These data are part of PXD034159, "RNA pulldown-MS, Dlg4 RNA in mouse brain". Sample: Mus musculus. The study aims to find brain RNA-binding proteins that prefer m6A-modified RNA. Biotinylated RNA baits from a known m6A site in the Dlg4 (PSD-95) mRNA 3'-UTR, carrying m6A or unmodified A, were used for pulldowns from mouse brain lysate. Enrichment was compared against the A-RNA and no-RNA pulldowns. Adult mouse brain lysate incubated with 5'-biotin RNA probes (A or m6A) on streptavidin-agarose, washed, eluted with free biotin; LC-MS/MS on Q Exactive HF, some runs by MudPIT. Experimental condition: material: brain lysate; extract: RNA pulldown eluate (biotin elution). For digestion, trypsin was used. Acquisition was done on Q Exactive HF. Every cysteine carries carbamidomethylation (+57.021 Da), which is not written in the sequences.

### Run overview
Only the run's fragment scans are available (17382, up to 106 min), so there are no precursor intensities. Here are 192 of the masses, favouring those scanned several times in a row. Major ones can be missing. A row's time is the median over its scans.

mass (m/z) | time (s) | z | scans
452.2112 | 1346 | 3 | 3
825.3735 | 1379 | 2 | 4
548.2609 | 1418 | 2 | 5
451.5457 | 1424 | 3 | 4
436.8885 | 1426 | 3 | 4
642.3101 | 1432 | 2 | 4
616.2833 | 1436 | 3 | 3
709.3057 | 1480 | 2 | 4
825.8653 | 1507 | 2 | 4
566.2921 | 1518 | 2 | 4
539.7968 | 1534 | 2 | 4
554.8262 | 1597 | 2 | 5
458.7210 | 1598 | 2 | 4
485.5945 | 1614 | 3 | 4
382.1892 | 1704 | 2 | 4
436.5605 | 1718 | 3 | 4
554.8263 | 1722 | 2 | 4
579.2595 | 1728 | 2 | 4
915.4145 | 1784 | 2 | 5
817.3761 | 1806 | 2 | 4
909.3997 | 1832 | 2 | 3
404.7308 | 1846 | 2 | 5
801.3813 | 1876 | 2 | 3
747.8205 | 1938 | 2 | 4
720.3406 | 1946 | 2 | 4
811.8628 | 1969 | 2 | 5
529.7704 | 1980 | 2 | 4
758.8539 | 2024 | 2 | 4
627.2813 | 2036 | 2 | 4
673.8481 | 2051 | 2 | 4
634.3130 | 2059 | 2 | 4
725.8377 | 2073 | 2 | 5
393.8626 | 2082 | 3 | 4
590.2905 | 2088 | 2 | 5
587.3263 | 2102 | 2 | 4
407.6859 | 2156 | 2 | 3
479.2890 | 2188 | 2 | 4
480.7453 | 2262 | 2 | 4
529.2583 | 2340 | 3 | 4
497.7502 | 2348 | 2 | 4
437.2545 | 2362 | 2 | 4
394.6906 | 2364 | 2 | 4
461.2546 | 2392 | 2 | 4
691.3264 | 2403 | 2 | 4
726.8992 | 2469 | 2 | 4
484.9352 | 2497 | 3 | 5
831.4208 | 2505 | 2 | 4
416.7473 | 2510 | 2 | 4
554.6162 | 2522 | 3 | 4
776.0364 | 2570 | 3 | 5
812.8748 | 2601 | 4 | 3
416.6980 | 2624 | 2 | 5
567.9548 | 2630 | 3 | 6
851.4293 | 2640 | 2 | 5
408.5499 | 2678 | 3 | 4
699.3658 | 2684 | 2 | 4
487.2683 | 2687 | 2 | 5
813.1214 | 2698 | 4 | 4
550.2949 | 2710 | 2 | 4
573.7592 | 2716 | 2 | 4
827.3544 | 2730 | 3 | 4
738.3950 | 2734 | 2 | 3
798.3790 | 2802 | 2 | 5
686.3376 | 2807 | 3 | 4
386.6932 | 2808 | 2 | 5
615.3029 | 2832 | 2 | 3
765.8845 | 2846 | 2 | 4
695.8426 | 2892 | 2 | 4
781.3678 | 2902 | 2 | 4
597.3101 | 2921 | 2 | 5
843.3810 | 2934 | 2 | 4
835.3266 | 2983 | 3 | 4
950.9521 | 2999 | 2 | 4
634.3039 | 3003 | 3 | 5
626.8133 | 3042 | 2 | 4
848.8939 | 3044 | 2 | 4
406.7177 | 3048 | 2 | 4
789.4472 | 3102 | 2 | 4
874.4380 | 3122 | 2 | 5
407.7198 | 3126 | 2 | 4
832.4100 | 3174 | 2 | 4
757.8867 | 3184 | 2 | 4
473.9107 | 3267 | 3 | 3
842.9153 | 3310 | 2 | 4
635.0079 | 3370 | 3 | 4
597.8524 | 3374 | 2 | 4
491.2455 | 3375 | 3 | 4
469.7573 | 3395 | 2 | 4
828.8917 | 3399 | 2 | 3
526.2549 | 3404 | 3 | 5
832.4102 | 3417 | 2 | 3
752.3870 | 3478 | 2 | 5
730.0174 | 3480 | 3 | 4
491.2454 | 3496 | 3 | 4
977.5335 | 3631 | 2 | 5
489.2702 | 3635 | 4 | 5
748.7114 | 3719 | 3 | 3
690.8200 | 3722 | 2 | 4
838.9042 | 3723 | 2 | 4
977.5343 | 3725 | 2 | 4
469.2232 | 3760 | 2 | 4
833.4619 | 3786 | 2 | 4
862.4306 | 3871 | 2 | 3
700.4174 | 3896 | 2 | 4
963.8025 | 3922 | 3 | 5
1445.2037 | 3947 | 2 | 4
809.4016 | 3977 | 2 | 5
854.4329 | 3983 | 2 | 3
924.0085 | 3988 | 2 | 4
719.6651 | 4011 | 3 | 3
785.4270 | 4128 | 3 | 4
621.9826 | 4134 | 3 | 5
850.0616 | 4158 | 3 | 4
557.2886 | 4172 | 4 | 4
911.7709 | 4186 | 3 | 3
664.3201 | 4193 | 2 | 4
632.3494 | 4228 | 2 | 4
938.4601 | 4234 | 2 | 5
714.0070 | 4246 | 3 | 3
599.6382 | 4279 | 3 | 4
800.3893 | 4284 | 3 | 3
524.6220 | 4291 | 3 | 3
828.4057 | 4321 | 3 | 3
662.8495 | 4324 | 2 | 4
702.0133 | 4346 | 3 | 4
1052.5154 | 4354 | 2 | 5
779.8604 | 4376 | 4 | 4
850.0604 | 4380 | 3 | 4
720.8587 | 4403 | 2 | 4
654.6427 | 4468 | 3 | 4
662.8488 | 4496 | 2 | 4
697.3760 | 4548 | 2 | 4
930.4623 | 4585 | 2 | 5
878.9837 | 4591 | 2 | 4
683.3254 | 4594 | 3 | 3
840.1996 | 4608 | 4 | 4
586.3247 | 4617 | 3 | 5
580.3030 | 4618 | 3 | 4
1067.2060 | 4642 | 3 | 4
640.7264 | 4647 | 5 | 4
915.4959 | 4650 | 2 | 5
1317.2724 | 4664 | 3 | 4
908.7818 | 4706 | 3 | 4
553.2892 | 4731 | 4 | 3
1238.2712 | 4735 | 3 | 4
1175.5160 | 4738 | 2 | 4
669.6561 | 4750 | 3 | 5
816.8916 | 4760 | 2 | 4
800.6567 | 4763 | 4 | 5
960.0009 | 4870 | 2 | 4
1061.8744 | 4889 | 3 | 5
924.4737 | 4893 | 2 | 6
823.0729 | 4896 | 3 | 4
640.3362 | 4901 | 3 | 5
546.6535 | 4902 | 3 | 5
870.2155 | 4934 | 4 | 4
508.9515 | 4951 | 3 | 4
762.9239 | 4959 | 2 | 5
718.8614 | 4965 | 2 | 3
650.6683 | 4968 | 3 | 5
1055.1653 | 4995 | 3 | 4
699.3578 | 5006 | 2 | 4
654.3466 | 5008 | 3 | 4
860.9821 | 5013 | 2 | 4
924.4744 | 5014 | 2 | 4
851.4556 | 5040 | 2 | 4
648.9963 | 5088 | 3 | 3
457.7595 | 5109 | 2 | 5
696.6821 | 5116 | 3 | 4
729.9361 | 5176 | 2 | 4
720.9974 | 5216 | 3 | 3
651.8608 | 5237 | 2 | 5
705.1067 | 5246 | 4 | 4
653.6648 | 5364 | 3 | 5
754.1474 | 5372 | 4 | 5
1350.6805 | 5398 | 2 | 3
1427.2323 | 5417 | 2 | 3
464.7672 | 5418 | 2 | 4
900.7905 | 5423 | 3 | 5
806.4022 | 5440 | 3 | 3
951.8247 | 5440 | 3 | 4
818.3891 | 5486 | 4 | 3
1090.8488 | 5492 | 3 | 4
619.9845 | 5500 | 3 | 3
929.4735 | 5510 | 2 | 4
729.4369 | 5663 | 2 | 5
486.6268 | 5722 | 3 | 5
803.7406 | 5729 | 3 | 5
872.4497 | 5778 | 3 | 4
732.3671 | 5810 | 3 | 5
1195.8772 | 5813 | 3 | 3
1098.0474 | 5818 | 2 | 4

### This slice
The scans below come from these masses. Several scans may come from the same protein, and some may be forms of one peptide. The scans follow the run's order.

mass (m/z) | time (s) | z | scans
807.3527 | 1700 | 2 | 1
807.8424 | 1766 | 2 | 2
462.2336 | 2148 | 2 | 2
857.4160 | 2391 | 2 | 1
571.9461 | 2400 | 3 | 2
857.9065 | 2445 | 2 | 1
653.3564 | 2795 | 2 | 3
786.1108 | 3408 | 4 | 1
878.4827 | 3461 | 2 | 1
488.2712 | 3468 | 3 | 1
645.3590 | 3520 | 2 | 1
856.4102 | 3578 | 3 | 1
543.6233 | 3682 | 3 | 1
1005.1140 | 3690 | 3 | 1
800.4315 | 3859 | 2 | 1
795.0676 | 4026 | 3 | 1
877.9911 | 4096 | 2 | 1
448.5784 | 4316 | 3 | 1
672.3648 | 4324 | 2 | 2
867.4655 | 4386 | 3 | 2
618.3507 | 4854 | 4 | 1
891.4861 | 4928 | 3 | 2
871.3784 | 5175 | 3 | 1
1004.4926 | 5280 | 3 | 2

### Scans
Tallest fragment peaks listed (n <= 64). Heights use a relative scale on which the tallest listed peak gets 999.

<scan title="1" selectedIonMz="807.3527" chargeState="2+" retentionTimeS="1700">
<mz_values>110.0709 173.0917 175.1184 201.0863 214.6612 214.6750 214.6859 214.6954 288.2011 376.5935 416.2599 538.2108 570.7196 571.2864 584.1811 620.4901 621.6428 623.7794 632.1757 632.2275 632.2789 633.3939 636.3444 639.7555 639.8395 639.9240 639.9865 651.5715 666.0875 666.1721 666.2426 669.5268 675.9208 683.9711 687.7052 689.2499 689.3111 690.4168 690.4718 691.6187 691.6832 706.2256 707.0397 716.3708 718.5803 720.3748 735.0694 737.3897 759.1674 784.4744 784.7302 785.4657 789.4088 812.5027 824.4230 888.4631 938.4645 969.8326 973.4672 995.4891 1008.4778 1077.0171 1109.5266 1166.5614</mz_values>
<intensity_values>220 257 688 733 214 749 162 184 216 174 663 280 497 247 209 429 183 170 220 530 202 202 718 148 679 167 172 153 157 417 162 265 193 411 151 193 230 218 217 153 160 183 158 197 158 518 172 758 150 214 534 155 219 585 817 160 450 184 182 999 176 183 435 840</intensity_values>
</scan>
Assignment: AESCGNGNSTGYQIR, probability 99%
From: ATP-dependent DNA/RNA helicase DHX36 (Dhx36, Q8VHK9)
Peak labels: 175.12 -> y(1), 288.20 -> y(2), 416.26 -> y(3), 636.34 -> y(5), 737.39 -> y(6), 824.42 -> y(7), 938.46 -> y(8), 995.49 -> y(9), 1109.53 -> y(10), 201.09 -> b(2), 173.09 -> a(2)

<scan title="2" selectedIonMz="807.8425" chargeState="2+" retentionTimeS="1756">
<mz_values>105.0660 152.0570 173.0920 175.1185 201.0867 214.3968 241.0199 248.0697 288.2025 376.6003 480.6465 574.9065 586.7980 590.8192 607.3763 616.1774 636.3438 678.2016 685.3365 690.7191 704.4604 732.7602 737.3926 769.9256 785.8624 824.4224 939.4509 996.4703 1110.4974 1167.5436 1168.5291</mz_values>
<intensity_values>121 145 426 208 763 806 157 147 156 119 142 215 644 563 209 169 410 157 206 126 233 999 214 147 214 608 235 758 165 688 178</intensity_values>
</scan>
Relative to scan 1, the neutral mass is about 0.98 Da heavier. The peaks in common include scan 1's b(2), y(1), y(2), y(5), y(6) and y(7). Moved by the same mass: that scan's y(8) to 939.45, y(9) to 996.47.
Assignment: AESCGNGN(deam)STGYQIR, probability 99%
From: ATP-dependent DNA/RNA helicase DHX36 (Dhx36, Q8VHK9)
Peak labels: 175.12 -> y(1), 288.20 -> y(2), 636.34 -> y(5), 737.39 -> y(6), 824.42 -> y(7), 939.45 -> y(8), 996.47 -> y(9), 1167.54 -> y(11), 201.09 -> b(2), 173.09 -> a(2), 248.07 -> internal SC

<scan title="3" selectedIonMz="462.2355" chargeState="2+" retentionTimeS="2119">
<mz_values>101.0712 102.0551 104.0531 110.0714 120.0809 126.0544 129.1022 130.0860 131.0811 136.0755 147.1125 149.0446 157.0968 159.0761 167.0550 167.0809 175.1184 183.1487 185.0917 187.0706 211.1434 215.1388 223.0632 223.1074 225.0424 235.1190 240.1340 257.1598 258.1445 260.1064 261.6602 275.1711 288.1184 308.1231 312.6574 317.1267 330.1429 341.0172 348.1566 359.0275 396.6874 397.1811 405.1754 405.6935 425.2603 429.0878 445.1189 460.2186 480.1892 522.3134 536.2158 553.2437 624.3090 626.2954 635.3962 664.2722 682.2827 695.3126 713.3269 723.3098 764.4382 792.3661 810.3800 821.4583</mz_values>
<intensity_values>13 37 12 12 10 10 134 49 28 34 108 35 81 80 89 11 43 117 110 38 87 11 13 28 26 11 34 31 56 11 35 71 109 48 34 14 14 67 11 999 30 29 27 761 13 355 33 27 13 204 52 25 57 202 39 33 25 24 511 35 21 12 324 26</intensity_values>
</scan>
Assignment: LPSYGMQK, probability 99%
From: ATP-dependent DNA/RNA helicase DHX36 (Dhx36, Q8VHK9)
Peak labels: 147.11 -> y(1), 275.17 -> y(2), 626.30 -> y(5), 713.33 -> y(6), 810.38 -> y(7), 405.69 -> y(7)++, 211.14 -> b(2), 129.10 -> y(1)-H2O, 130.09 -> y(1)-NH3, 257.16 -> y(2)-H2O, 258.14 -> y(2)-NH3, 695.31 -> y(6)-H2O, 792.37 -> y(7)-H2O, 396.69 -> y(7)-H2O++, 397.18 -> y(7)-NH3++, 183.15 -> a(2), 157.10 -> internal PS-CO, 167.08 -> internal PS-H2O, 185.09 -> internal PS, 260.11 -> internal MQ, 308.12 -> internal SYG, 317.13 -> internal GMQ, 330.14 -> internal PSY-H2O, 348.16 -> internal PSY, 405.18 -> internal PSYG, 480.19 -> internal YGMQ, 536.22 -> internal PSYGM, 664.27 -> internal PSYGMQ, 101.07 -> imm. Q, 104.05 -> imm. M, 136.08 -> imm. Y
Likely also present: TGELPHLR/2 at m/z 461.76, with 159.08 -> b(2), 175.12 -> y(1), 288.12 -> b(3), 425.26 -> y(3), 522.31 -> y(4), 635.40 -> y(5), 764.44 -> y(6), 821.46 -> y(7)

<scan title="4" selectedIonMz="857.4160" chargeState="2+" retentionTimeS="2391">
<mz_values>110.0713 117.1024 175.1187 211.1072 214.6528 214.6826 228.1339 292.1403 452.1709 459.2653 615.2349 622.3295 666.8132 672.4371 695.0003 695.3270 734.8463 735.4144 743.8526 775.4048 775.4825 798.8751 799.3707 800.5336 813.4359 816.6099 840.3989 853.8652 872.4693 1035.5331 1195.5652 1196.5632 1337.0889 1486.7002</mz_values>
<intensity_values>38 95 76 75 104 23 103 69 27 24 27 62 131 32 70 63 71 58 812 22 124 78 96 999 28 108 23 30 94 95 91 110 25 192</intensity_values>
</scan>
Assignment: VQPGHCYHLYNGLR, probability 99%
From: ATP-dependent DNA/RNA helicase DHX36 (Dhx36, Q8VHK9)
Peak labels: 175.12 -> y(1), 459.27 -> y(4), 622.33 -> y(5), 735.41 -> y(6), 872.47 -> y(7), 1035.53 -> y(8), 1195.57 -> y(9), 666.81 -> y(10)++, 695.33 -> y(11)++, 1486.70 -> y(12), 743.85 -> y(12)++, 228.13 -> b(2), 799.37 -> y(13)-NH3++, 211.11 -> b(2)-NH3, 292.14 -> internal PGH, 452.17 -> internal PGHC, 615.23 -> internal PGHCY, 110.07 -> imm. H, 1196.56 -> y(9) isotope

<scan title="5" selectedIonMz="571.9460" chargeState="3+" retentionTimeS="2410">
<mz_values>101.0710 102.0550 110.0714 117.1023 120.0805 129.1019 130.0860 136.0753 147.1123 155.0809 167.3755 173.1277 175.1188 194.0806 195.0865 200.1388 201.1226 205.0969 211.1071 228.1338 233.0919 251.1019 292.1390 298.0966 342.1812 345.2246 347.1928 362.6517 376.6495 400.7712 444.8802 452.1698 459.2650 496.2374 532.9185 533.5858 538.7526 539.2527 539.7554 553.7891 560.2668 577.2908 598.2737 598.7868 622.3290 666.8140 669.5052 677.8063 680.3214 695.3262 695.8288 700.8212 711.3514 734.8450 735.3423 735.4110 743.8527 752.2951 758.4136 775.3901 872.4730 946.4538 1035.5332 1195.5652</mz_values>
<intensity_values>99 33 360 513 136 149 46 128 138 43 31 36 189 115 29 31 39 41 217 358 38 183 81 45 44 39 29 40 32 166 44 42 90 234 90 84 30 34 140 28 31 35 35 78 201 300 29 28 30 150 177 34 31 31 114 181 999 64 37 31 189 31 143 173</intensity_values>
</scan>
The same neutral mass as scan 4, at another charge and at about the same time. The peaks in common include scan 4's y(5), y(6), y(7), y(8), y(9), y(10)++, y(11)++ and y(12)++.
Assignment: VQPGHCYHLYNGLR, probability 99%
From: ATP-dependent DNA/RNA helicase DHX36 (Dhx36, Q8VHK9)
Peak labels: 175.12 -> y(1), 345.22 -> y(3), 459.27 -> y(4), 622.33 -> y(5), 735.41 -> y(6), 872.47 -> y(7), 1035.53 -> y(8), 1195.57 -> y(9), 666.81 -> y(10)++, 695.33 -> y(11)++, 743.85 -> y(12)++, 496.24 -> y(12)+++, 228.13 -> b(2), 735.34 -> y(12)-NH3++, 211.11 -> b(2)-NH3, 200.14 -> a(2), 155.08 -> internal PG, 195.09 -> internal GH, 292.14 -> internal PGH, 298.10 -> internal HC, 452.17 -> internal PGHC, 752.30 -> internal PGHCYH, 101.07 -> imm. Q, 110.07 -> imm. H, 136.08 -> imm. Y, 695.83 -> y(11)++ isotope

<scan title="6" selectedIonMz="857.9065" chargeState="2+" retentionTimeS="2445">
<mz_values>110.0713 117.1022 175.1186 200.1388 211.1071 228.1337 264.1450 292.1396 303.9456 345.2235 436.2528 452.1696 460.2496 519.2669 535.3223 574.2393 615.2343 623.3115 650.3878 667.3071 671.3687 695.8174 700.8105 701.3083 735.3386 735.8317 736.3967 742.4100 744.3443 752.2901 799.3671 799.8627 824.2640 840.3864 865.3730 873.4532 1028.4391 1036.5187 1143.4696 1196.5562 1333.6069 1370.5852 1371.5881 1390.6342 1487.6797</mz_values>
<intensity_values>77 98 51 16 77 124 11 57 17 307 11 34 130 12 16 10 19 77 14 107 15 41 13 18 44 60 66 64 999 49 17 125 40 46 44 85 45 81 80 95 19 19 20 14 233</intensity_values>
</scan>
Relative to scan 4, the neutral mass is about 0.98 Da heavier. Shared peaks include that scan's b(2) and y(1). Shifted by that mass: scan 4's y(4) to 460.25, y(5) to 623.31, y(6) to 736.40, y(7) to 873.45, y(8) to 1036.52.
Assignment: VQPGHCYHLYN(deam)GLR, probability 99%
From: ATP-dependent DNA/RNA helicase DHX36 (Dhx36, Q8VHK9)
Peak labels: 175.12 -> y(1), 345.22 -> y(3), 460.25 -> y(4), 623.31 -> y(5), 736.40 -> y(6), 873.45 -> y(7), 1036.52 -> y(8), 1196.56 -> y(9), 1333.61 -> y(10), 667.31 -> y(10)++, 1390.63 -> y(11), 695.82 -> y(11)++, 1487.68 -> y(12), 744.34 -> y(12)++, 228.13 -> b(2), 519.27 -> b(5), 1370.59 -> b(11), 735.83 -> y(12)-NH3++, 799.86 -> y(13)-NH3++, 211.11 -> b(2)-NH3, 200.14 -> a(2), 292.14 -> internal PGH, 452.17 -> internal PGHC, 574.24 -> internal CYHL, 615.23 -> internal PGHCY, 752.29 -> internal PGHCYH, 110.07 -> imm. H, 1371.59 -> b(11) isotope

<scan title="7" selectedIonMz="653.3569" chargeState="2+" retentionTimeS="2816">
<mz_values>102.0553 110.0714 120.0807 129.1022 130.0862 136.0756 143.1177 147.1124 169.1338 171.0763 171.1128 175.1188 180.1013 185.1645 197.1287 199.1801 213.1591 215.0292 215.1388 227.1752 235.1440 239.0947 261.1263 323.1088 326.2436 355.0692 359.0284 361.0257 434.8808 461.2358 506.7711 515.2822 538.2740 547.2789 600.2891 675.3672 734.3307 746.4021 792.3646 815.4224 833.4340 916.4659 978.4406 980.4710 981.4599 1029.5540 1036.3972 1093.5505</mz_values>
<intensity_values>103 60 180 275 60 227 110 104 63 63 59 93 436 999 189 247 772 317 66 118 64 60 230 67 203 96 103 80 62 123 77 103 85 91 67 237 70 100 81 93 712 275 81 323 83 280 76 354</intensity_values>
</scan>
Assignment: VILM(ox)SATLNAEK, probability 99%
From: ATP-dependent DNA/RNA helicase DHX36 (Dhx36, Q8VHK9)
Peak labels: 147.11 -> y(1), 461.24 -> y(4), 675.37 -> y(6), 746.40 -> y(7), 833.43 -> y(8), 980.47 -> y(9), 1093.55 -> y(10), 547.28 -> y(10)++, 213.16 -> b(2), 326.24 -> b(3), 129.10 -> y(1)-H2O, 130.09 -> y(1)-NH3, 815.42 -> y(8)-H2O, 916.47 -> y(9)-CH4SO, 1029.55 -> y(10)-CH4SO, 515.28 -> y(10)-CH4SO++, 538.27 -> y(10)-H2O++, 185.16 -> a(2), 197.13 -> internal TL-H2O, 199.18 -> internal IL-CO, 215.14 -> internal TL, 227.18 -> internal IL, 261.13 -> internal LM(ox), 102.06 -> imm. E

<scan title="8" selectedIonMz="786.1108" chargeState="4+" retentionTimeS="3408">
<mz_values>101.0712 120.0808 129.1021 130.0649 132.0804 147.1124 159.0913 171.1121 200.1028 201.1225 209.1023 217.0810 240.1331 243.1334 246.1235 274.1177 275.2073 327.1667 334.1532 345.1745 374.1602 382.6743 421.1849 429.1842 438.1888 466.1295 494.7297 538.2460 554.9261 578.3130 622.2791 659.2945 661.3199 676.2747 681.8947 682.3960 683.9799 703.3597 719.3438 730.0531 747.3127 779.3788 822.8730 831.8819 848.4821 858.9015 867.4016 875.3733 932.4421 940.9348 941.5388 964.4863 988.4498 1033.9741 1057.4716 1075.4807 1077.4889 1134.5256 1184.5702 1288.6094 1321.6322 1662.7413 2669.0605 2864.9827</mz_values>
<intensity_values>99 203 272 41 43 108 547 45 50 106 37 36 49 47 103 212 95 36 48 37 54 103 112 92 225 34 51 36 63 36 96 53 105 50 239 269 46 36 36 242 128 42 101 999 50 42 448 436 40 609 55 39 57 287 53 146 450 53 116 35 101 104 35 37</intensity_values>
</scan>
Assignment: TDKDSEAQISWFAPEDHGYGTEVSSEKK, probability 99%
From: ATP-dependent DNA/RNA helicase DHX36 (Dhx36, Q8VHK9)
Peak labels: 147.11 -> y(1), 275.21 -> y(2), 578.31 -> y(5), 964.49 -> y(9), 1184.57 -> y(11), 1321.63 -> y(12), 661.32 -> y(12)++, 1662.74 -> y(15), 831.88 -> y(15)++, 554.93 -> y(15)+++, 867.40 -> y(16)++, 940.93 -> y(17)++, 1033.97 -> y(18)++, 1077.49 -> y(19)++, 217.08 -> b(2), 345.17 -> b(3), 274.12 -> b(5)++, 676.27 -> b(6), 747.31 -> b(7), 374.16 -> b(7)++, 875.37 -> b(8), 438.19 -> b(8)++, 988.45 -> b(9), 494.73 -> b(9)++, 1075.48 -> b(10), 538.25 -> b(10)++, 129.10 -> y(1)-H2O, 822.87 -> y(15)-H2O++, 327.17 -> b(3)-H2O, 429.18 -> b(8)-H2O++, 1057.47 -> b(10)-H2O, 622.28 -> b(11)-H2O++, 200.10 -> internal AQ, 201.12 -> internal IS, 334.15 -> internal WF, 421.18 -> internal SWF, 101.07 -> imm. Q, 120.08 -> imm. F, 159.09 -> imm. W

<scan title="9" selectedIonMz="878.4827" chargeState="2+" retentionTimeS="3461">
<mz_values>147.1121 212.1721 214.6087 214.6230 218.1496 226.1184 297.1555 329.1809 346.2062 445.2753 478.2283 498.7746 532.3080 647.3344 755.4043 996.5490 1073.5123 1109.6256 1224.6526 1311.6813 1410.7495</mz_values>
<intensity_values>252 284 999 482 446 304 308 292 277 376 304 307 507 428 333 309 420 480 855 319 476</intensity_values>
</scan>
Assignment: REEQIVQLLN(deam)SVQAK, probability 99%
From: ATP-dependent DNA/RNA helicase DHX36 (Dhx36, Q8VHK9)
Peak labels: 147.11 -> y(1), 218.15 -> y(2), 346.21 -> y(3), 445.28 -> y(4), 532.31 -> y(5), 647.33 -> y(6), 755.40 -> b(6), 996.55 -> b(8), 498.77 -> b(8)++, 1109.63 -> b(9), 1224.65 -> b(10), 1311.68 -> b(11), 1410.75 -> b(12), 329.18 -> y(3)-NH3

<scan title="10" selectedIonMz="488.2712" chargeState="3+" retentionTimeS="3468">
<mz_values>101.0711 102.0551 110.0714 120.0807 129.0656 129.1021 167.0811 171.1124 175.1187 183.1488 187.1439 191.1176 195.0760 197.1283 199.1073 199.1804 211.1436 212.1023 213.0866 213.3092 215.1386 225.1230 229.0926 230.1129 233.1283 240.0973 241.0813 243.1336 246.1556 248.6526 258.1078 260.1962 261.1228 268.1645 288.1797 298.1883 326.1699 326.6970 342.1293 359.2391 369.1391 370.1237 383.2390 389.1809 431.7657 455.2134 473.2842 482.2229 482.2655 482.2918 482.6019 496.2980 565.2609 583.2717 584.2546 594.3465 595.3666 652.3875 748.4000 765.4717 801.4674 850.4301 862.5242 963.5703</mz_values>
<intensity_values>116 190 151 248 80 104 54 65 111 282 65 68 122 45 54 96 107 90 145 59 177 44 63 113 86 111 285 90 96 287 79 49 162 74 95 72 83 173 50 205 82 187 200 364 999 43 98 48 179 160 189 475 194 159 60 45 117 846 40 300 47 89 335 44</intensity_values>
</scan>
Assignment: QEELTPLGVHLAR, probability 99%
From: ATP-dependent DNA/RNA helicase DHX36 (Dhx36, Q8VHK9)
Peak labels: 175.12 -> y(1), 246.16 -> y(2), 359.24 -> y(3), 496.30 -> y(4), 248.65 -> y(4)++, 595.37 -> y(5), 298.19 -> y(5)++, 652.39 -> y(6), 326.70 -> y(6)++, 765.47 -> y(7), 383.24 -> y(7)++, 862.52 -> y(8), 431.77 -> y(8)++, 963.57 -> y(9), 482.29 -> y(9)++, 258.11 -> b(2), 473.28 -> y(9)-H2O++, 594.35 -> y(11)-H2O++, 240.10 -> b(2)-H2O, 241.08 -> b(2)-NH3, 369.14 -> b(3)-H2O, 370.12 -> b(3)-NH3, 482.22 -> b(4)-H2O, 583.27 -> b(5)-H2O, 584.25 -> b(5)-NH3, 850.43 -> b(8)-H2O, 101.07 -> a(1), 230.11 -> a(2), 482.27 -> precursor-H2O+++, 171.11 -> internal LG, 183.15 -> internal PL-CO, 187.14 -> internal LT-CO, 197.13 -> internal LT-H2O, 199.11 -> internal TP, 211.14 -> internal PL, 215.14 -> internal LT, 225.12 -> internal EL-H2O, 243.13 -> internal EL, 268.16 -> internal PLG, 102.06 -> imm. E, 110.07 -> imm. H, 482.60 -> precursor-H2O+++ isotope

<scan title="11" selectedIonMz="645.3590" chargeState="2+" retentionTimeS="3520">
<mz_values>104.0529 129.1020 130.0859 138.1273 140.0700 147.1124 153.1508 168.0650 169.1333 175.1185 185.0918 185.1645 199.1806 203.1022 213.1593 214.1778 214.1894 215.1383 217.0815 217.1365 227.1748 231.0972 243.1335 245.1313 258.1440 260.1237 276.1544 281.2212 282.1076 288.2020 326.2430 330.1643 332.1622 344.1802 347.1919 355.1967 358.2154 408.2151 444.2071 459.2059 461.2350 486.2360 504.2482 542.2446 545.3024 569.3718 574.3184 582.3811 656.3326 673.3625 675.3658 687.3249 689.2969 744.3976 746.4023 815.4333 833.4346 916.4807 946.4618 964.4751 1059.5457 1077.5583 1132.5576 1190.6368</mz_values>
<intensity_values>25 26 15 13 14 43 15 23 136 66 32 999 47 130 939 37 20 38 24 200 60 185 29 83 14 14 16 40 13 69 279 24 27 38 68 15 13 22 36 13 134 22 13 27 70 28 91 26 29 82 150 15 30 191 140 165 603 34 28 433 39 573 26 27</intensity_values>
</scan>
Relative to scan 7, this peptide measures about 16.00 Da lighter. The peaks in common include scan 7's b(2), b(3), y(1), y(4), y(6), y(7) and y(8). Shifted by that mass: that scan's y(9) to 964.48, y(10) to 1077.56.
Assignment: VILMSATLNAEK, probability 99%
From: ATP-dependent DNA/RNA helicase DHX36 (Dhx36, Q8VHK9)
Peak labels: 147.11 -> y(1), 276.15 -> y(2), 347.19 -> y(3), 461.24 -> y(4), 574.32 -> y(5), 675.37 -> y(6), 746.40 -> y(7), 833.43 -> y(8), 964.48 -> y(9), 1077.56 -> y(10), 1190.64 -> y(11), 213.16 -> b(2), 326.24 -> b(3), 129.10 -> y(1)-H2O, 130.09 -> y(1)-NH3, 258.14 -> y(2)-H2O, 330.16 -> y(3)-NH3, 444.21 -> y(4)-NH3, 408.22 -> y(8)-H2O++, 946.46 -> y(9)-H2O, 1059.55 -> y(10)-H2O, 185.16 -> a(2), 199.18 -> internal IL-CO, 215.14 -> internal TL, 217.14 -> internal LM-CO, 227.17 -> internal IL, 245.13 -> internal LM, 260.12 -> internal SAT, 332.16 -> internal LMS, 358.22 -> internal ILM, 104.05 -> imm. M

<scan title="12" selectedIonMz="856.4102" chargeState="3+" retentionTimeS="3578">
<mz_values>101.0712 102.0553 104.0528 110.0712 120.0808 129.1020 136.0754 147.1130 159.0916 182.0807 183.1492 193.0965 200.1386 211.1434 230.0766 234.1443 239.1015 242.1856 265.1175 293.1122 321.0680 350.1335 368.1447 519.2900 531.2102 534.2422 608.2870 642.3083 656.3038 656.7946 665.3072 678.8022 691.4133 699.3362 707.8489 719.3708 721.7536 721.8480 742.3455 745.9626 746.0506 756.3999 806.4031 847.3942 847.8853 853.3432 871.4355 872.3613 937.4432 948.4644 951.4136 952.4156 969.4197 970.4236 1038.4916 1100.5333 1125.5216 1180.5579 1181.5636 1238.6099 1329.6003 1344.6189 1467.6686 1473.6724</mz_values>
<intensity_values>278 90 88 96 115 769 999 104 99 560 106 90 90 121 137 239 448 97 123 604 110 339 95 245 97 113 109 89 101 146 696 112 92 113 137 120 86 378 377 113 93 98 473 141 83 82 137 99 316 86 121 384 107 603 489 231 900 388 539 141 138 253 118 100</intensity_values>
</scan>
Assignment: IKETHFDTQN(deam)NISTMSAEWVSK, probability 55%; alternatively IKETHFDTQNN(deam)ISTMSAEWVSK, probability 30%
Localization is not certain.
From: ATP-dependent DNA/RNA helicase DHX36 (Dhx36, Q8VHK9)
Peak labels (top candidate): 147.11 -> y(1), 234.14 -> y(2), 519.29 -> y(4), 719.37 -> y(6), 806.40 -> y(7), 937.44 -> y(8), 1038.49 -> y(9), 1125.52 -> y(10), 1238.61 -> y(11), 1467.67 -> y(13), 242.19 -> b(2), 756.40 -> b(6), 871.44 -> b(7), 1100.53 -> b(9), 608.29 -> b(10)++, 1329.60 -> b(11), 665.31 -> b(11)++, 721.85 -> b(12)++, 129.10 -> y(1)-H2O, 656.30 -> b(11)-H2O++, 656.79 -> b(11)-NH3++, 101.07 -> imm. Q, 102.06 -> imm. E, 104.05 -> imm. M, 110.07 -> imm. H, 120.08 -> imm. F, 159.09 -> imm. W

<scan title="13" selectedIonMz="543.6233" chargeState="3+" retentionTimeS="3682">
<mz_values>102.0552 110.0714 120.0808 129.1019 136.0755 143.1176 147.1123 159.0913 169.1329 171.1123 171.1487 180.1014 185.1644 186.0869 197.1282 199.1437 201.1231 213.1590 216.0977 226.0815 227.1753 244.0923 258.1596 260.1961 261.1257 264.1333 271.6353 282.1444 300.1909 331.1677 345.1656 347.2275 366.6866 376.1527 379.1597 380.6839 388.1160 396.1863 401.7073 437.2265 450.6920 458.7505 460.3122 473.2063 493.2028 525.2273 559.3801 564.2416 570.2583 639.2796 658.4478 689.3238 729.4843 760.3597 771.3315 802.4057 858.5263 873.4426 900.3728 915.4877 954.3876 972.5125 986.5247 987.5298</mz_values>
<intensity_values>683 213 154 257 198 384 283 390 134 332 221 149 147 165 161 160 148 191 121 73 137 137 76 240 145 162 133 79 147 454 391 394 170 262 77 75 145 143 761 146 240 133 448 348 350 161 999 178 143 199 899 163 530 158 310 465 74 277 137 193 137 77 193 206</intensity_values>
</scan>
Assignment: LM(ox)DPPSNEAVVLSIK, probability 99%
From: ATP-dependent DNA/RNA helicase DHX36 (Dhx36, Q8VHK9)
Peak labels: 147.11 -> y(1), 260.20 -> y(2), 347.23 -> y(3), 460.31 -> y(4), 559.38 -> y(5), 658.45 -> y(6), 729.48 -> y(7), 858.53 -> y(8), 261.13 -> b(2), 376.15 -> b(3), 473.21 -> b(4), 570.26 -> b(5), 771.33 -> b(7), 900.37 -> b(8), 129.10 -> y(1)-H2O, 197.13 -> b(2)-CH4SO, 639.28 -> b(6)-H2O, 954.39 -> b(9)-NH3, 264.13 -> internal PPS-H2O, 282.14 -> internal PPS, 300.19 -> internal VLS, 396.19 -> internal PPSN, 525.23 -> internal PPSNE, 102.06 -> imm. E

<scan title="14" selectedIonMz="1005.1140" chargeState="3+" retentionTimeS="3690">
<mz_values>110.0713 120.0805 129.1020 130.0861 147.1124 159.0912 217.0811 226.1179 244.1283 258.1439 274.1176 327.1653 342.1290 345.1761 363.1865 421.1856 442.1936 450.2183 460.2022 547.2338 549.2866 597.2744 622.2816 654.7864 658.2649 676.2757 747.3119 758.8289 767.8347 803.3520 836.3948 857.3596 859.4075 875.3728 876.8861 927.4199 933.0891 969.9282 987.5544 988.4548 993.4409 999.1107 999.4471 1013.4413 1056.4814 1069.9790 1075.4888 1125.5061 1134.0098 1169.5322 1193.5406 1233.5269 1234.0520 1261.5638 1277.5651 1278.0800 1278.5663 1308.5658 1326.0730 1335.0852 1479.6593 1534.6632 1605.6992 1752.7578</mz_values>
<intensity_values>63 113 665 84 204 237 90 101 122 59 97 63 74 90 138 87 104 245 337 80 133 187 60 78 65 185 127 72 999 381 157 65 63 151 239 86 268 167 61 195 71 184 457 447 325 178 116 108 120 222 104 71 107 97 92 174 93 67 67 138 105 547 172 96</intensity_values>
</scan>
Compared with scan 8, the neutral mass is about 128.09 Da lighter. Shared peaks include that scan's b(3), b(5)++, b(6), b(7), b(8), b(9), b(10) and y(1). Moved by the same mass, divided by the ion's charge: that scan's y(5) to 450.22 (y(4) here), y(9) to 836.39 (y(8) here), y(11) to 1056.48 (y(10) here), y(12) to 1193.54 (y(11) here), y(12)++ to 597.27 (y(11)++ here).
Assignment: TDKDSEAQISWFAPEDHGYGTEVSSEK, probability 99%
From: ATP-dependent DNA/RNA helicase DHX36 (Dhx36, Q8VHK9)
Peak labels: 147.11 -> y(1), 363.19 -> y(3), 450.22 -> y(4), 549.29 -> y(5), 836.39 -> y(8), 1056.48 -> y(10), 1193.54 -> y(11), 597.27 -> y(11)++, 1308.57 -> y(12), 654.79 -> y(12)++, 1534.66 -> y(14), 767.83 -> y(14)++, 1605.70 -> y(15), 803.35 -> y(15)++, 1752.76 -> y(16), 876.89 -> y(16)++, 969.93 -> y(17)++, 1013.44 -> y(18)++, 1069.98 -> y(19)++, 1134.01 -> y(20)++, 1169.53 -> y(21)++, 1234.05 -> y(22)++, 1277.57 -> y(23)++, 1335.09 -> y(24)++, 933.09 -> y(25)+++, 217.08 -> b(2), 345.18 -> b(3), 460.20 -> b(4), 547.23 -> b(5), 274.12 -> b(5)++, 676.28 -> b(6), 747.31 -> b(7), 875.37 -> b(8), 988.45 -> b(9), 1075.49 -> b(10), 1261.56 -> b(11), 1479.66 -> b(13), 1326.07 -> b(24)++, 129.10 -> y(1)-H2O, 130.09 -> y(1)-NH3, 258.14 -> y(2)-H2O, 758.83 -> y(14)-H2O++, 1125.51 -> y(20)-NH3++, 327.17 -> b(3)-H2O, 442.19 -> b(4)-H2O, 658.26 -> b(6)-H2O, 857.36 -> b(8)-H2O, 622.28 -> b(11)-H2O++, 999.11 -> precursor-H2O+++, 244.13 -> internal DK, 342.13 -> internal PED, 421.19 -> internal SWF, 110.07 -> imm. H, 120.08 -> imm. F, 159.09 -> imm. W, 999.45 -> precursor-H2O+++ isotope

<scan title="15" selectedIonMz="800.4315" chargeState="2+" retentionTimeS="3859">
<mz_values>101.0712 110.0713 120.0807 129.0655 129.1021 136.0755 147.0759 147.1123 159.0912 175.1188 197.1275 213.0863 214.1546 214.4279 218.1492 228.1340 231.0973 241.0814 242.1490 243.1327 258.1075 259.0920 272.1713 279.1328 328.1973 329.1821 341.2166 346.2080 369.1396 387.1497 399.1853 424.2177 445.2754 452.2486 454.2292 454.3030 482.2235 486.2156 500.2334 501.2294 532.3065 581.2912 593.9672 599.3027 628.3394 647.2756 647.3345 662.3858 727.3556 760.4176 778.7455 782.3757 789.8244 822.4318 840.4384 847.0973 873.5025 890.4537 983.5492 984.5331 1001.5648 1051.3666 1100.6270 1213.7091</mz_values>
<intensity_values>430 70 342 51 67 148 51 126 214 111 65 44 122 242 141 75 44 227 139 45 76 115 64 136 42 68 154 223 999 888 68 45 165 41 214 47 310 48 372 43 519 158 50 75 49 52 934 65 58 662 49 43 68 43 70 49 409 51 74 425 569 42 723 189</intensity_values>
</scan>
Compared with scan 9, the neutral mass is about 156.10 Da lighter. The peaks in common include that scan's y(1), y(2), y(3), y(4), y(5) and y(6). Moved by the same mass: that scan's b(6) to 599.30 (b(5) here), b(8) to 840.44 (b(7) here).
Assignment: EEQIVQLLN(deam)SVQAK, probability 99%
From: ATP-dependent DNA/RNA helicase DHX36 (Dhx36, Q8VHK9)
Peak labels: 147.11 -> y(1), 218.15 -> y(2), 346.21 -> y(3), 445.28 -> y(4), 532.31 -> y(5), 647.33 -> y(6), 760.42 -> y(7), 873.50 -> y(8), 1001.56 -> y(9), 1100.63 -> y(10), 1213.71 -> y(11), 259.09 -> b(2), 387.15 -> b(3), 500.23 -> b(4), 599.30 -> b(5), 727.36 -> b(6), 840.44 -> b(7), 129.10 -> y(1)-H2O, 328.20 -> y(3)-H2O, 329.18 -> y(3)-NH3, 983.55 -> y(9)-H2O, 984.53 -> y(9)-NH3, 662.39 -> y(12)-H2O++, 241.08 -> b(2)-H2O, 369.14 -> b(3)-H2O, 482.22 -> b(4)-H2O, 581.29 -> b(5)-H2O, 822.43 -> b(7)-H2O, 231.10 -> a(2), 214.15 -> internal QI-CO, 228.13 -> internal VQ, 242.15 -> internal QI, 258.11 -> internal EQ, 341.22 -> internal QIV, 454.30 -> internal IVQL, 101.07 -> imm. Q

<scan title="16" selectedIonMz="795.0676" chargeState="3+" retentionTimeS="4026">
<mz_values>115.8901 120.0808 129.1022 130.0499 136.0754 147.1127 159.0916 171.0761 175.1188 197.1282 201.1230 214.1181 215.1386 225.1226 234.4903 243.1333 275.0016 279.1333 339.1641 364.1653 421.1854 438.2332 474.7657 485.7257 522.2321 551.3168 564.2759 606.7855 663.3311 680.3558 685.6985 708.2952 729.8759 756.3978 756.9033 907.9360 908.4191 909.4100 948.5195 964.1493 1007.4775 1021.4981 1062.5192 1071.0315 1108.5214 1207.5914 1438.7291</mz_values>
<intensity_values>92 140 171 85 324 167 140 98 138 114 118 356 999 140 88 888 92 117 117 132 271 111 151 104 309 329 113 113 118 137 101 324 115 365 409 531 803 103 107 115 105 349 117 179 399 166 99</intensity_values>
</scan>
Assignment: ELVNLIN(deam)NHQVTVISGETGCGK, probability 45%; alternatively ELVNLINN(deam)HQVTVISGETGCGK, probability 40%; alternatively ELVNLINNHQ(deam)VTVISGETGCGK, probability 5%
Localization is not certain.
From: ATP-dependent DNA/RNA helicase DHX36 (Dhx36, Q8VHK9)
Peak labels (top candidate): 147.11 -> y(1), 364.17 -> y(3), 421.19 -> y(4), 522.23 -> y(5), 708.30 -> y(7), 908.42 -> y(9), 1007.48 -> y(10), 1108.52 -> y(11), 1207.59 -> y(12), 907.94 -> y(17)++, 1021.50 -> y(19)++, 1071.03 -> y(20)++, 243.13 -> b(2), 129.10 -> y(1)-H2O, 1062.52 -> y(20)-NH3++, 225.12 -> b(2)-H2O, 438.23 -> b(4)-H2O, 551.32 -> b(5)-H2O, 729.88 -> b(13)-NH3++, 215.14 -> a(2), 201.12 -> internal VT, 214.12 -> internal VN

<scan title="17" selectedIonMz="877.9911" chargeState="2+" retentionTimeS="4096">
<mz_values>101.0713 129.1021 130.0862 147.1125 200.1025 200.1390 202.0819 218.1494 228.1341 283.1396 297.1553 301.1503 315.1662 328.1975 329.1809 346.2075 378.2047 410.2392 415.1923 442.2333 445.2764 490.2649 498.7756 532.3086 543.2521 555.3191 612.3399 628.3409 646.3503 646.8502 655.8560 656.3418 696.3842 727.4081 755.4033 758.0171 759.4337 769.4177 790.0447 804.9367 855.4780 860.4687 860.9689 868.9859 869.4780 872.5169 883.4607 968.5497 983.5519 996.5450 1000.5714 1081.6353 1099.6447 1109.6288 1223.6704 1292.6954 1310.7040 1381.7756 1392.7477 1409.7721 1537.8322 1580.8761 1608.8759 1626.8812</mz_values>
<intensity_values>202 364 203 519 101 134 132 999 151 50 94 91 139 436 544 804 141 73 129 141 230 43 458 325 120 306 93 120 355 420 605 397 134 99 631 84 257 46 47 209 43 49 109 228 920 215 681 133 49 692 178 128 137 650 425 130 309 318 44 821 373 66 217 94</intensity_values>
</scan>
Relative to scan 9, the neutral mass is about 0.98 Da lighter. The peaks in common include that scan's b(8), b(8)++, b(9), y(1), y(2), y(3), y(4) and y(5). Moved by the same mass: scan 9's b(10) to 1223.67, b(11) to 1310.70, b(12) to 1409.77, y(6) to 646.35.
Assignment: REEQIVQLLNSVQAK, probability 99%
From: ATP-dependent DNA/RNA helicase DHX36 (Dhx36, Q8VHK9)
Peak labels: 147.11 -> y(1), 218.15 -> y(2), 346.21 -> y(3), 445.28 -> y(4), 532.31 -> y(5), 646.35 -> y(6), 759.43 -> y(7), 872.52 -> y(8), 1000.57 -> y(9), 1099.64 -> y(10), 415.19 -> b(3), 543.25 -> b(4), 755.40 -> b(6), 883.46 -> b(7), 442.23 -> b(7)++, 996.55 -> b(8), 498.78 -> b(8)++, 1109.63 -> b(9), 555.32 -> b(9)++, 1223.67 -> b(10), 612.34 -> b(10)++, 1310.70 -> b(11), 655.86 -> b(11)++, 1409.77 -> b(12), 1537.83 -> b(13), 769.42 -> b(13)++, 1608.88 -> b(14), 804.94 -> b(14)++, 129.10 -> y(1)-H2O, 130.09 -> y(1)-NH3, 200.14 -> y(2)-H2O, 328.20 -> y(3)-H2O, 329.18 -> y(3)-NH3, 628.34 -> y(6)-H2O, 983.55 -> y(9)-NH3, 1081.64 -> y(10)-H2O, 490.26 -> b(8)-NH3++, 1292.70 -> b(11)-H2O, 646.85 -> b(11)-H2O++, 1392.75 -> b(12)-NH3, 696.38 -> b(12)-H2O++, 727.41 -> a(6), 968.55 -> a(8), 1381.78 -> a(12), 1580.88 -> a(14), 868.99 -> precursor-H2O++, 869.48 -> precursor-NH3++, 200.10 -> internal QA, 202.08 -> internal NS, 228.13 -> internal VQ, 283.14 -> internal NSV-H2O, 297.16 -> internal LNS-H2O, 301.15 -> internal NSV, 315.17 -> internal LNS, 101.07 -> imm. Q

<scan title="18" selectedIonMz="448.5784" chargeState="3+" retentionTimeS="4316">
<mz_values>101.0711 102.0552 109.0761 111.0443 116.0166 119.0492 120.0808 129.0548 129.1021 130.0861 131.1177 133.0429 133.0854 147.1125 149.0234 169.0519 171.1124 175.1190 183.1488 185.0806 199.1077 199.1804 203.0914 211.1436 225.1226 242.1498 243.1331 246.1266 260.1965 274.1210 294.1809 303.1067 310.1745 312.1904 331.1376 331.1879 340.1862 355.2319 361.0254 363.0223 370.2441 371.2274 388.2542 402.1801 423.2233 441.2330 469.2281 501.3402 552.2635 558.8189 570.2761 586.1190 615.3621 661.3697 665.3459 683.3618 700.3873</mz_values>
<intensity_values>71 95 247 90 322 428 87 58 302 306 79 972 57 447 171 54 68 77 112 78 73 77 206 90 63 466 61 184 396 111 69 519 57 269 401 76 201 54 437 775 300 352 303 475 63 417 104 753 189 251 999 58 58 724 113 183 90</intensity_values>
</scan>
Assignment: TPLEELCLQIK, probability 98%
From: ATP-dependent DNA/RNA helicase DHX36 (Dhx36, Q8VHK9)
Peak labels: 147.11 -> y(1), 260.20 -> y(2), 388.25 -> y(3), 501.34 -> y(4), 661.37 -> y(5), 331.19 -> y(5)++, 199.11 -> b(2), 312.19 -> b(3), 441.23 -> b(4), 570.28 -> b(5), 683.36 -> b(6), 129.10 -> y(1)-H2O, 130.09 -> y(1)-NH3, 370.24 -> y(3)-H2O, 371.23 -> y(3)-NH3, 294.18 -> b(3)-H2O, 423.22 -> b(4)-H2O, 552.26 -> b(5)-H2O, 665.35 -> b(6)-H2O, 171.11 -> a(2), 183.15 -> internal PL-CO, 211.14 -> internal PL, 225.12 -> internal LE-H2O, 242.15 -> internal LQ, 243.13 -> internal LE, 246.13 -> internal LC-CO, 274.12 -> internal LC, 340.19 -> internal PLE, 355.23 -> internal LQI, 402.18 -> internal CLQ, 469.23 -> internal PLEE, 101.07 -> imm. Q, 102.06 -> imm. E, 133.04 -> imm. C(cam)

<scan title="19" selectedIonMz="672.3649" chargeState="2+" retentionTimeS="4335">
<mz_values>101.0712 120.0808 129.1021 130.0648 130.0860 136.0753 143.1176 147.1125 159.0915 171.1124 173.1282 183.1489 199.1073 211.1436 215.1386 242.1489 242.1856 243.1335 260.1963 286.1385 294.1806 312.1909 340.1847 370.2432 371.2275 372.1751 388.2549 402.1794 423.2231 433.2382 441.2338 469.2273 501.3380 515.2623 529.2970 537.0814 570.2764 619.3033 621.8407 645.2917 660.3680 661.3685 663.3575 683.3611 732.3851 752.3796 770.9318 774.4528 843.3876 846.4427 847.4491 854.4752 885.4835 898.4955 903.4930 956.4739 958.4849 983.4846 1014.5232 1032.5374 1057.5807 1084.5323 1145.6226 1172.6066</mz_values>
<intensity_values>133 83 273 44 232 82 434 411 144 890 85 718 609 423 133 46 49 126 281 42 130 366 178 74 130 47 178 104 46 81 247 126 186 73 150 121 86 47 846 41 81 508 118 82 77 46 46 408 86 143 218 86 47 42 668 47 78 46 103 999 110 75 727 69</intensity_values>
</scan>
Same neutral mass as scan 18, at another charge and at about the same time. Shared peaks include scan 18's b(4), b(5), b(6), y(1), y(2), y(3), y(4) and y(5).
Assignment: TPLEELCLQIK, probability 99%
From: ATP-dependent DNA/RNA helicase DHX36 (Dhx36, Q8VHK9)
Peak labels: 147.11 -> y(1), 260.20 -> y(2), 388.25 -> y(3), 501.34 -> y(4), 661.37 -> y(5), 774.45 -> y(6), 903.49 -> y(7), 1032.54 -> y(8), 1145.62 -> y(9), 621.84 -> y(10)++, 199.11 -> b(2), 312.19 -> b(3), 441.23 -> b(4), 570.28 -> b(5), 683.36 -> b(6), 843.39 -> b(7), 956.47 -> b(8), 1084.53 -> b(9), 129.10 -> y(1)-H2O, 130.09 -> y(1)-NH3, 242.19 -> y(2)-H2O, 370.24 -> y(3)-H2O, 371.23 -> y(3)-NH3, 885.48 -> y(7)-H2O, 1014.52 -> y(8)-H2O, 294.18 -> b(3)-H2O, 423.22 -> b(4)-H2O, 171.11 -> a(2), 663.36 -> precursor-H2O++, 183.15 -> internal PL-CO, 211.14 -> internal PL, 215.14 -> internal LE-CO, 242.15 -> internal LQ, 243.13 -> internal LE, 340.18 -> internal PLE, 372.18 -> internal LEE, 402.18 -> internal CLQ, 469.23 -> internal PLEE, 515.26 -> internal LCLQ, 101.07 -> imm. Q

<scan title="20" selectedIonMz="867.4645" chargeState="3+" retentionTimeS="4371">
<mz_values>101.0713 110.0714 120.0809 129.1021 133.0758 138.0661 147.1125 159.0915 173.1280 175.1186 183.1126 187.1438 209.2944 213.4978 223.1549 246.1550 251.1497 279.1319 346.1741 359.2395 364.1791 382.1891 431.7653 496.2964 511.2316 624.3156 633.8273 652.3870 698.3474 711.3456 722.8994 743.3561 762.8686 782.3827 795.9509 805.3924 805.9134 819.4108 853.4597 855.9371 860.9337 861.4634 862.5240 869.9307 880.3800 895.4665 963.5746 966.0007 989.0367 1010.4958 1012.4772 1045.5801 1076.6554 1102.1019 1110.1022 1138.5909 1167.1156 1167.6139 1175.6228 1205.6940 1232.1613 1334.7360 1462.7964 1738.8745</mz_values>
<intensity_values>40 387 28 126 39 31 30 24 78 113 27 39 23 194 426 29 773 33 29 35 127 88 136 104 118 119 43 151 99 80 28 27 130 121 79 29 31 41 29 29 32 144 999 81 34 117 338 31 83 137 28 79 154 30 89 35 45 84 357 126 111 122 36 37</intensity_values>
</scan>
Against scan 10, the neutral mass is about 1137.58 Da heavier. Recurring here: that scan's y(1), y(2), y(3), y(4), y(6), y(8), y(8)++ and y(9).
Assignment: HLMELSALDKQEELTPLGVHLAR, probability 99%
From: ATP-dependent DNA/RNA helicase DHX36 (Dhx36, Q8VHK9)
Peak labels: 175.12 -> y(1), 246.16 -> y(2), 359.24 -> y(3), 496.30 -> y(4), 652.39 -> y(6), 862.52 -> y(8), 431.77 -> y(8)++, 963.57 -> y(9), 1076.66 -> y(10), 1205.69 -> y(11), 1334.74 -> y(12), 1462.80 -> y(13), 795.95 -> y(14)++, 853.46 -> y(15)++, 989.04 -> y(18)++, 1045.58 -> y(19)++, 1110.10 -> y(20)++, 1175.62 -> y(21)++, 1232.16 -> y(22)++, 251.15 -> b(2), 382.19 -> b(3), 511.23 -> b(4), 624.32 -> b(5), 711.35 -> b(6), 782.38 -> b(7), 895.47 -> b(8), 1010.50 -> b(9), 1138.59 -> b(10), 633.83 -> b(11)++, 698.35 -> b(12)++, 762.87 -> b(13)++, 819.41 -> b(14)++, 1738.87 -> b(15), 869.93 -> b(15)++, 722.90 -> y(13)-H2O++, 1167.12 -> y(21)-NH3++, 364.18 -> b(3)-H2O, 860.93 -> b(15)-H2O++, 966.00 -> b(17)-H2O++, 223.15 -> a(2), 861.46 -> precursor-H2O+++, 101.07 -> imm. Q, 110.07 -> imm. H, 1167.61 -> y(21)-NH3++ isotope

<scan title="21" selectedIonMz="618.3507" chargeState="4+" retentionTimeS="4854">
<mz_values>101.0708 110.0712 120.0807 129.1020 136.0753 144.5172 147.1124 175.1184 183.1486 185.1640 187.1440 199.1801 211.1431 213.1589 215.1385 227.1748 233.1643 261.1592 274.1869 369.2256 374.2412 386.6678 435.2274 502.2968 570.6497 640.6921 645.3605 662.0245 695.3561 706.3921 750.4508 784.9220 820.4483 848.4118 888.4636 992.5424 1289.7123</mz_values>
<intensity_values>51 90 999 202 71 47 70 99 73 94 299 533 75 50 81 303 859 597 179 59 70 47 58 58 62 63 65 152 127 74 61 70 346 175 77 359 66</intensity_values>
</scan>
Assignment: FLIIPLHSLM(ox)PTVNQTQVFKK, probability 90%
From: ATP-dependent DNA/RNA helicase DHX36 (Dhx36, Q8VHK9)
Peak labels: 147.11 -> y(1), 750.45 -> y(6), 992.54 -> y(8), 1289.71 -> y(11), 645.36 -> y(11)++, 662.02 -> y(17)+++, 261.16 -> b(2), 374.24 -> b(3), 129.10 -> y(1)-H2O, 233.16 -> a(2), 183.15 -> internal IP-CO, 199.18 -> internal LI-CO, 211.14 -> internal IP, 227.17 -> internal LI, 101.07 -> imm. Q, 110.07 -> imm. H, 120.08 -> imm. F

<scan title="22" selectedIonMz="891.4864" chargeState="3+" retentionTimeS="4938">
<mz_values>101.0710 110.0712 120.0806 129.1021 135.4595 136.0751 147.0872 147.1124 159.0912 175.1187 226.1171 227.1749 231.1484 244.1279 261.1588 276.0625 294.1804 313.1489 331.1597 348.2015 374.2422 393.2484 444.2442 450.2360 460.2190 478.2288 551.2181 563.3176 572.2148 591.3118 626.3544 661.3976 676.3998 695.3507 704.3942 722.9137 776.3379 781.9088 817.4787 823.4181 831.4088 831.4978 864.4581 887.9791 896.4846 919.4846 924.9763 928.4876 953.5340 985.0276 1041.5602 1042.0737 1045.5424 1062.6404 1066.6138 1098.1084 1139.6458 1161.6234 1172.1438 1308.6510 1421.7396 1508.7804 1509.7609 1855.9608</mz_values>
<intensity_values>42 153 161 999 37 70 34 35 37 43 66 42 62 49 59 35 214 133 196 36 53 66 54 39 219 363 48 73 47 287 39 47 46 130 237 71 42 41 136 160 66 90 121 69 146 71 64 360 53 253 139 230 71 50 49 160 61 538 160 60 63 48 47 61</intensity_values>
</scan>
Assignment: SDKFLIIPLHSLM(ox)PTVNQTQVFK, probability 99%
From: ATP-dependent DNA/RNA helicase DHX36 (Dhx36, Q8VHK9)
Peak labels: 147.11 -> y(1), 294.18 -> y(2), 393.25 -> y(3), 261.16 -> y(4)++, 864.46 -> y(7), 1161.62 -> y(10), 1308.65 -> y(11), 1421.74 -> y(12), 1508.78 -> y(13), 823.42 -> y(14)++, 1855.96 -> y(16), 928.49 -> y(16)++, 985.03 -> y(17)++, 1098.11 -> y(19)++, 331.16 -> b(3), 478.23 -> b(4), 591.31 -> b(5), 704.39 -> b(6), 817.48 -> b(7), 626.35 -> b(11)++, 129.10 -> y(1)-H2O, 919.48 -> y(16)-H2O++, 313.15 -> b(3)-H2O, 460.22 -> b(4)-H2O, 896.48 -> b(16)-NH3++, 450.24 -> a(4), 563.32 -> a(5), 676.40 -> a(6), 227.17 -> internal LI, 244.13 -> internal DK, 348.20 -> internal PLH, 374.24 -> internal FLI, 695.35 -> internal PLHSLM(ox), 101.07 -> imm. Q, 110.07 -> imm. H, 120.08 -> imm. F

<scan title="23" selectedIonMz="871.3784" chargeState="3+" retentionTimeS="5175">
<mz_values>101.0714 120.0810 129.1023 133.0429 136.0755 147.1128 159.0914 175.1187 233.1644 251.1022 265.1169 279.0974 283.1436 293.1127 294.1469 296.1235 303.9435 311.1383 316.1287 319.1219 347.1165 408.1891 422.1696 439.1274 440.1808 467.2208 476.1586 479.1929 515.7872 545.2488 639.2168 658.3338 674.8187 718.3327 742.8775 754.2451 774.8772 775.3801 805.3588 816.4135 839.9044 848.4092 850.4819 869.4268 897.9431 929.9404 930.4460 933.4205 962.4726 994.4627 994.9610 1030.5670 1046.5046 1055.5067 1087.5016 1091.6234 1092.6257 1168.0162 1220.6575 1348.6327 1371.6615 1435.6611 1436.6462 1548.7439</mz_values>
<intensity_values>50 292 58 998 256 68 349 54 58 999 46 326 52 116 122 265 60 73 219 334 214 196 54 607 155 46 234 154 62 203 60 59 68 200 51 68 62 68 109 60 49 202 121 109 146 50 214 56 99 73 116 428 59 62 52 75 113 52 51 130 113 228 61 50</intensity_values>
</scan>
Assignment: DYCWEYFLSSNTLQM(ox)LHNM(ox)K, probability 99%
From: ATP-dependent DNA/RNA helicase DHX36 (Dhx36, Q8VHK9)
Peak labels: 147.11 -> y(1), 294.15 -> y(2), 408.19 -> y(3), 545.25 -> y(4), 658.33 -> y(5), 805.36 -> y(6), 933.42 -> y(7), 467.22 -> y(7)++, 1046.50 -> y(8), 1348.63 -> y(11), 674.82 -> y(11)++, 1435.66 -> y(12), 718.33 -> y(12)++, 1548.74 -> y(13), 774.88 -> y(13)++, 848.41 -> y(14)++, 929.94 -> y(15)++, 994.46 -> y(16)++, 1087.50 -> y(17)++, 279.10 -> b(2), 439.13 -> b(3), 754.25 -> b(5), 129.10 -> y(1)-H2O, 869.43 -> y(7)-CH4SO, 1371.66 -> y(12)-CH4SO, 742.88 -> y(13)-CH4SO++, 816.41 -> y(14)-CH4SO++, 839.90 -> y(14)-NH3++, 897.94 -> y(15)-CH4SO++, 1055.51 -> y(17)-CH4SO++, 251.10 -> a(2), 265.12 -> internal EY-CO, 283.14 -> internal YF-CO, 293.11 -> internal EY, 311.14 -> internal YF, 316.13 -> internal WE, 319.12 -> internal CW-CO, 347.12 -> internal CW, 422.17 -> internal EYF-H2O, 440.18 -> internal EYF, 476.16 -> internal CWE, 479.19 -> internal WEY, 639.22 -> internal YCWE, 101.07 -> imm. Q, 120.08 -> imm. F, 133.04 -> imm. C(cam), 136.08 -> imm. Y, 159.09 -> imm. W, 775.38 -> y(13)++ isotope, 994.96 -> y(16)++ isotope

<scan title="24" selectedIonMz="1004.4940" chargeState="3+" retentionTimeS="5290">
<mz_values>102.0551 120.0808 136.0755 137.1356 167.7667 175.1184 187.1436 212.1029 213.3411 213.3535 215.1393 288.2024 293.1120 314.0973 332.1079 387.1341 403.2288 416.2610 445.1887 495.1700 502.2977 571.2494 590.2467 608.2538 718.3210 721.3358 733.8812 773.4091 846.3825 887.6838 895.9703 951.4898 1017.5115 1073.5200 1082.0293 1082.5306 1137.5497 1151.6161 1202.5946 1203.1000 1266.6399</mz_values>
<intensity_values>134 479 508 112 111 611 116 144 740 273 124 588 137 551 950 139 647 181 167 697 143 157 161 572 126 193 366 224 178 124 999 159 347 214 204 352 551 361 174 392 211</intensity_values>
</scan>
Assignment: DSEYLLQENEPNLSLDQHLLEDLQR, probability 99%
From: ATP-dependent DNA/RNA helicase DHX36 (Dhx36, Q8VHK9)
Peak labels: 175.12 -> y(1), 416.26 -> y(3), 773.41 -> y(6), 1151.62 -> y(9), 1266.64 -> y(10), 733.88 -> y(12)++, 895.97 -> y(15)++, 1017.51 -> y(17)++, 1082.03 -> y(18)++, 1202.59 -> y(20)++, 332.11 -> b(3), 495.17 -> b(4), 608.25 -> b(5), 721.34 -> b(6), 951.49 -> y(16)-H2O++, 1073.52 -> y(18)-NH3++, 1137.55 -> y(19)-NH3++, 314.10 -> b(3)-H2O, 590.25 -> b(5)-H2O, 212.10 -> internal PN, 293.11 -> internal EY, 102.06 -> imm. E, 136.08 -> imm. Y, 1082.53 -> y(18)++ isotope, 1203.10 -> y(20)++ isotope

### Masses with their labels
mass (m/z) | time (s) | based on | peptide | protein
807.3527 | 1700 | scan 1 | AESCGNGNSTGYQIR | Dhx36
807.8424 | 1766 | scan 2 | AESCGNGN(deam)STGYQIR | Dhx36
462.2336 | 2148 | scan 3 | LPSYGMQK | Dhx36
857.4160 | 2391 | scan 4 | VQPGHCYHLYNGLR | Dhx36
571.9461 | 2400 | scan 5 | VQPGHCYHLYNGLR | Dhx36
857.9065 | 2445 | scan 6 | VQPGHCYHLYN(deam)GLR | Dhx36
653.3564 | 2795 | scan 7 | VILM(ox)SATLNAEK | Dhx36
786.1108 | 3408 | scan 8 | TDKDSEAQISWFAPEDHGYGTEVSSEKK | Dhx36
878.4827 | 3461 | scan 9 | REEQIVQLLN(deam)SVQAK | Dhx36
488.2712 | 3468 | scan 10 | QEELTPLGVHLAR | Dhx36
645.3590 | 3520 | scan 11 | VILMSATLNAEK | Dhx36
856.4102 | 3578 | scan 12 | IKETHFDTQN(deam)NISTMSAEWVSK (site uncertain) | Dhx36
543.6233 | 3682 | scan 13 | LM(ox)DPPSNEAVVLSIK | Dhx36
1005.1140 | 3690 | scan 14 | TDKDSEAQISWFAPEDHGYGTEVSSEK | Dhx36
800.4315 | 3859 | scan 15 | EEQIVQLLN(deam)SVQAK | Dhx36
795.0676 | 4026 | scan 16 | ELVNLIN(deam)NHQVTVISGETGCGK (site uncertain) | Dhx36
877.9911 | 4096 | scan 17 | REEQIVQLLNSVQAK | Dhx36
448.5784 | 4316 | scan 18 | TPLEELCLQIK | Dhx36
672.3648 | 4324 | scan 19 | TPLEELCLQIK | Dhx36
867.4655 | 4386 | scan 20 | HLMELSALDKQEELTPLGVHLAR | Dhx36
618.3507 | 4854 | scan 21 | FLIIPLHSLM(ox)PTVNQTQVFKK | Dhx36
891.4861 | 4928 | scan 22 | SDKFLIIPLHSLM(ox)PTVNQTQVFK | Dhx36
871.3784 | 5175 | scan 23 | DYCWEYFLSSNTLQM(ox)LHNM(ox)K | Dhx36
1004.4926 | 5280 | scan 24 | DSEYLLQENEPNLSLDQHLLEDLQR | Dhx36

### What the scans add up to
- Scans 1, 2, 3, 4, 5, 6, 7, 8, 9, 10, 11, 12, 13, 14, 15, 16, 17, 18, 19, 20, 21, 22, 23 and 24: 18 peptides of ATP-dependent DNA/RNA helicase DHX36 (Dhx36, Q8VHK9). These scans cover residues 84-126, 159-183, 200-229, 274-288, 355-366, 509-532, 565-586, 599-612, 627-637, 651-688 and 772-791 of its 1001 residues.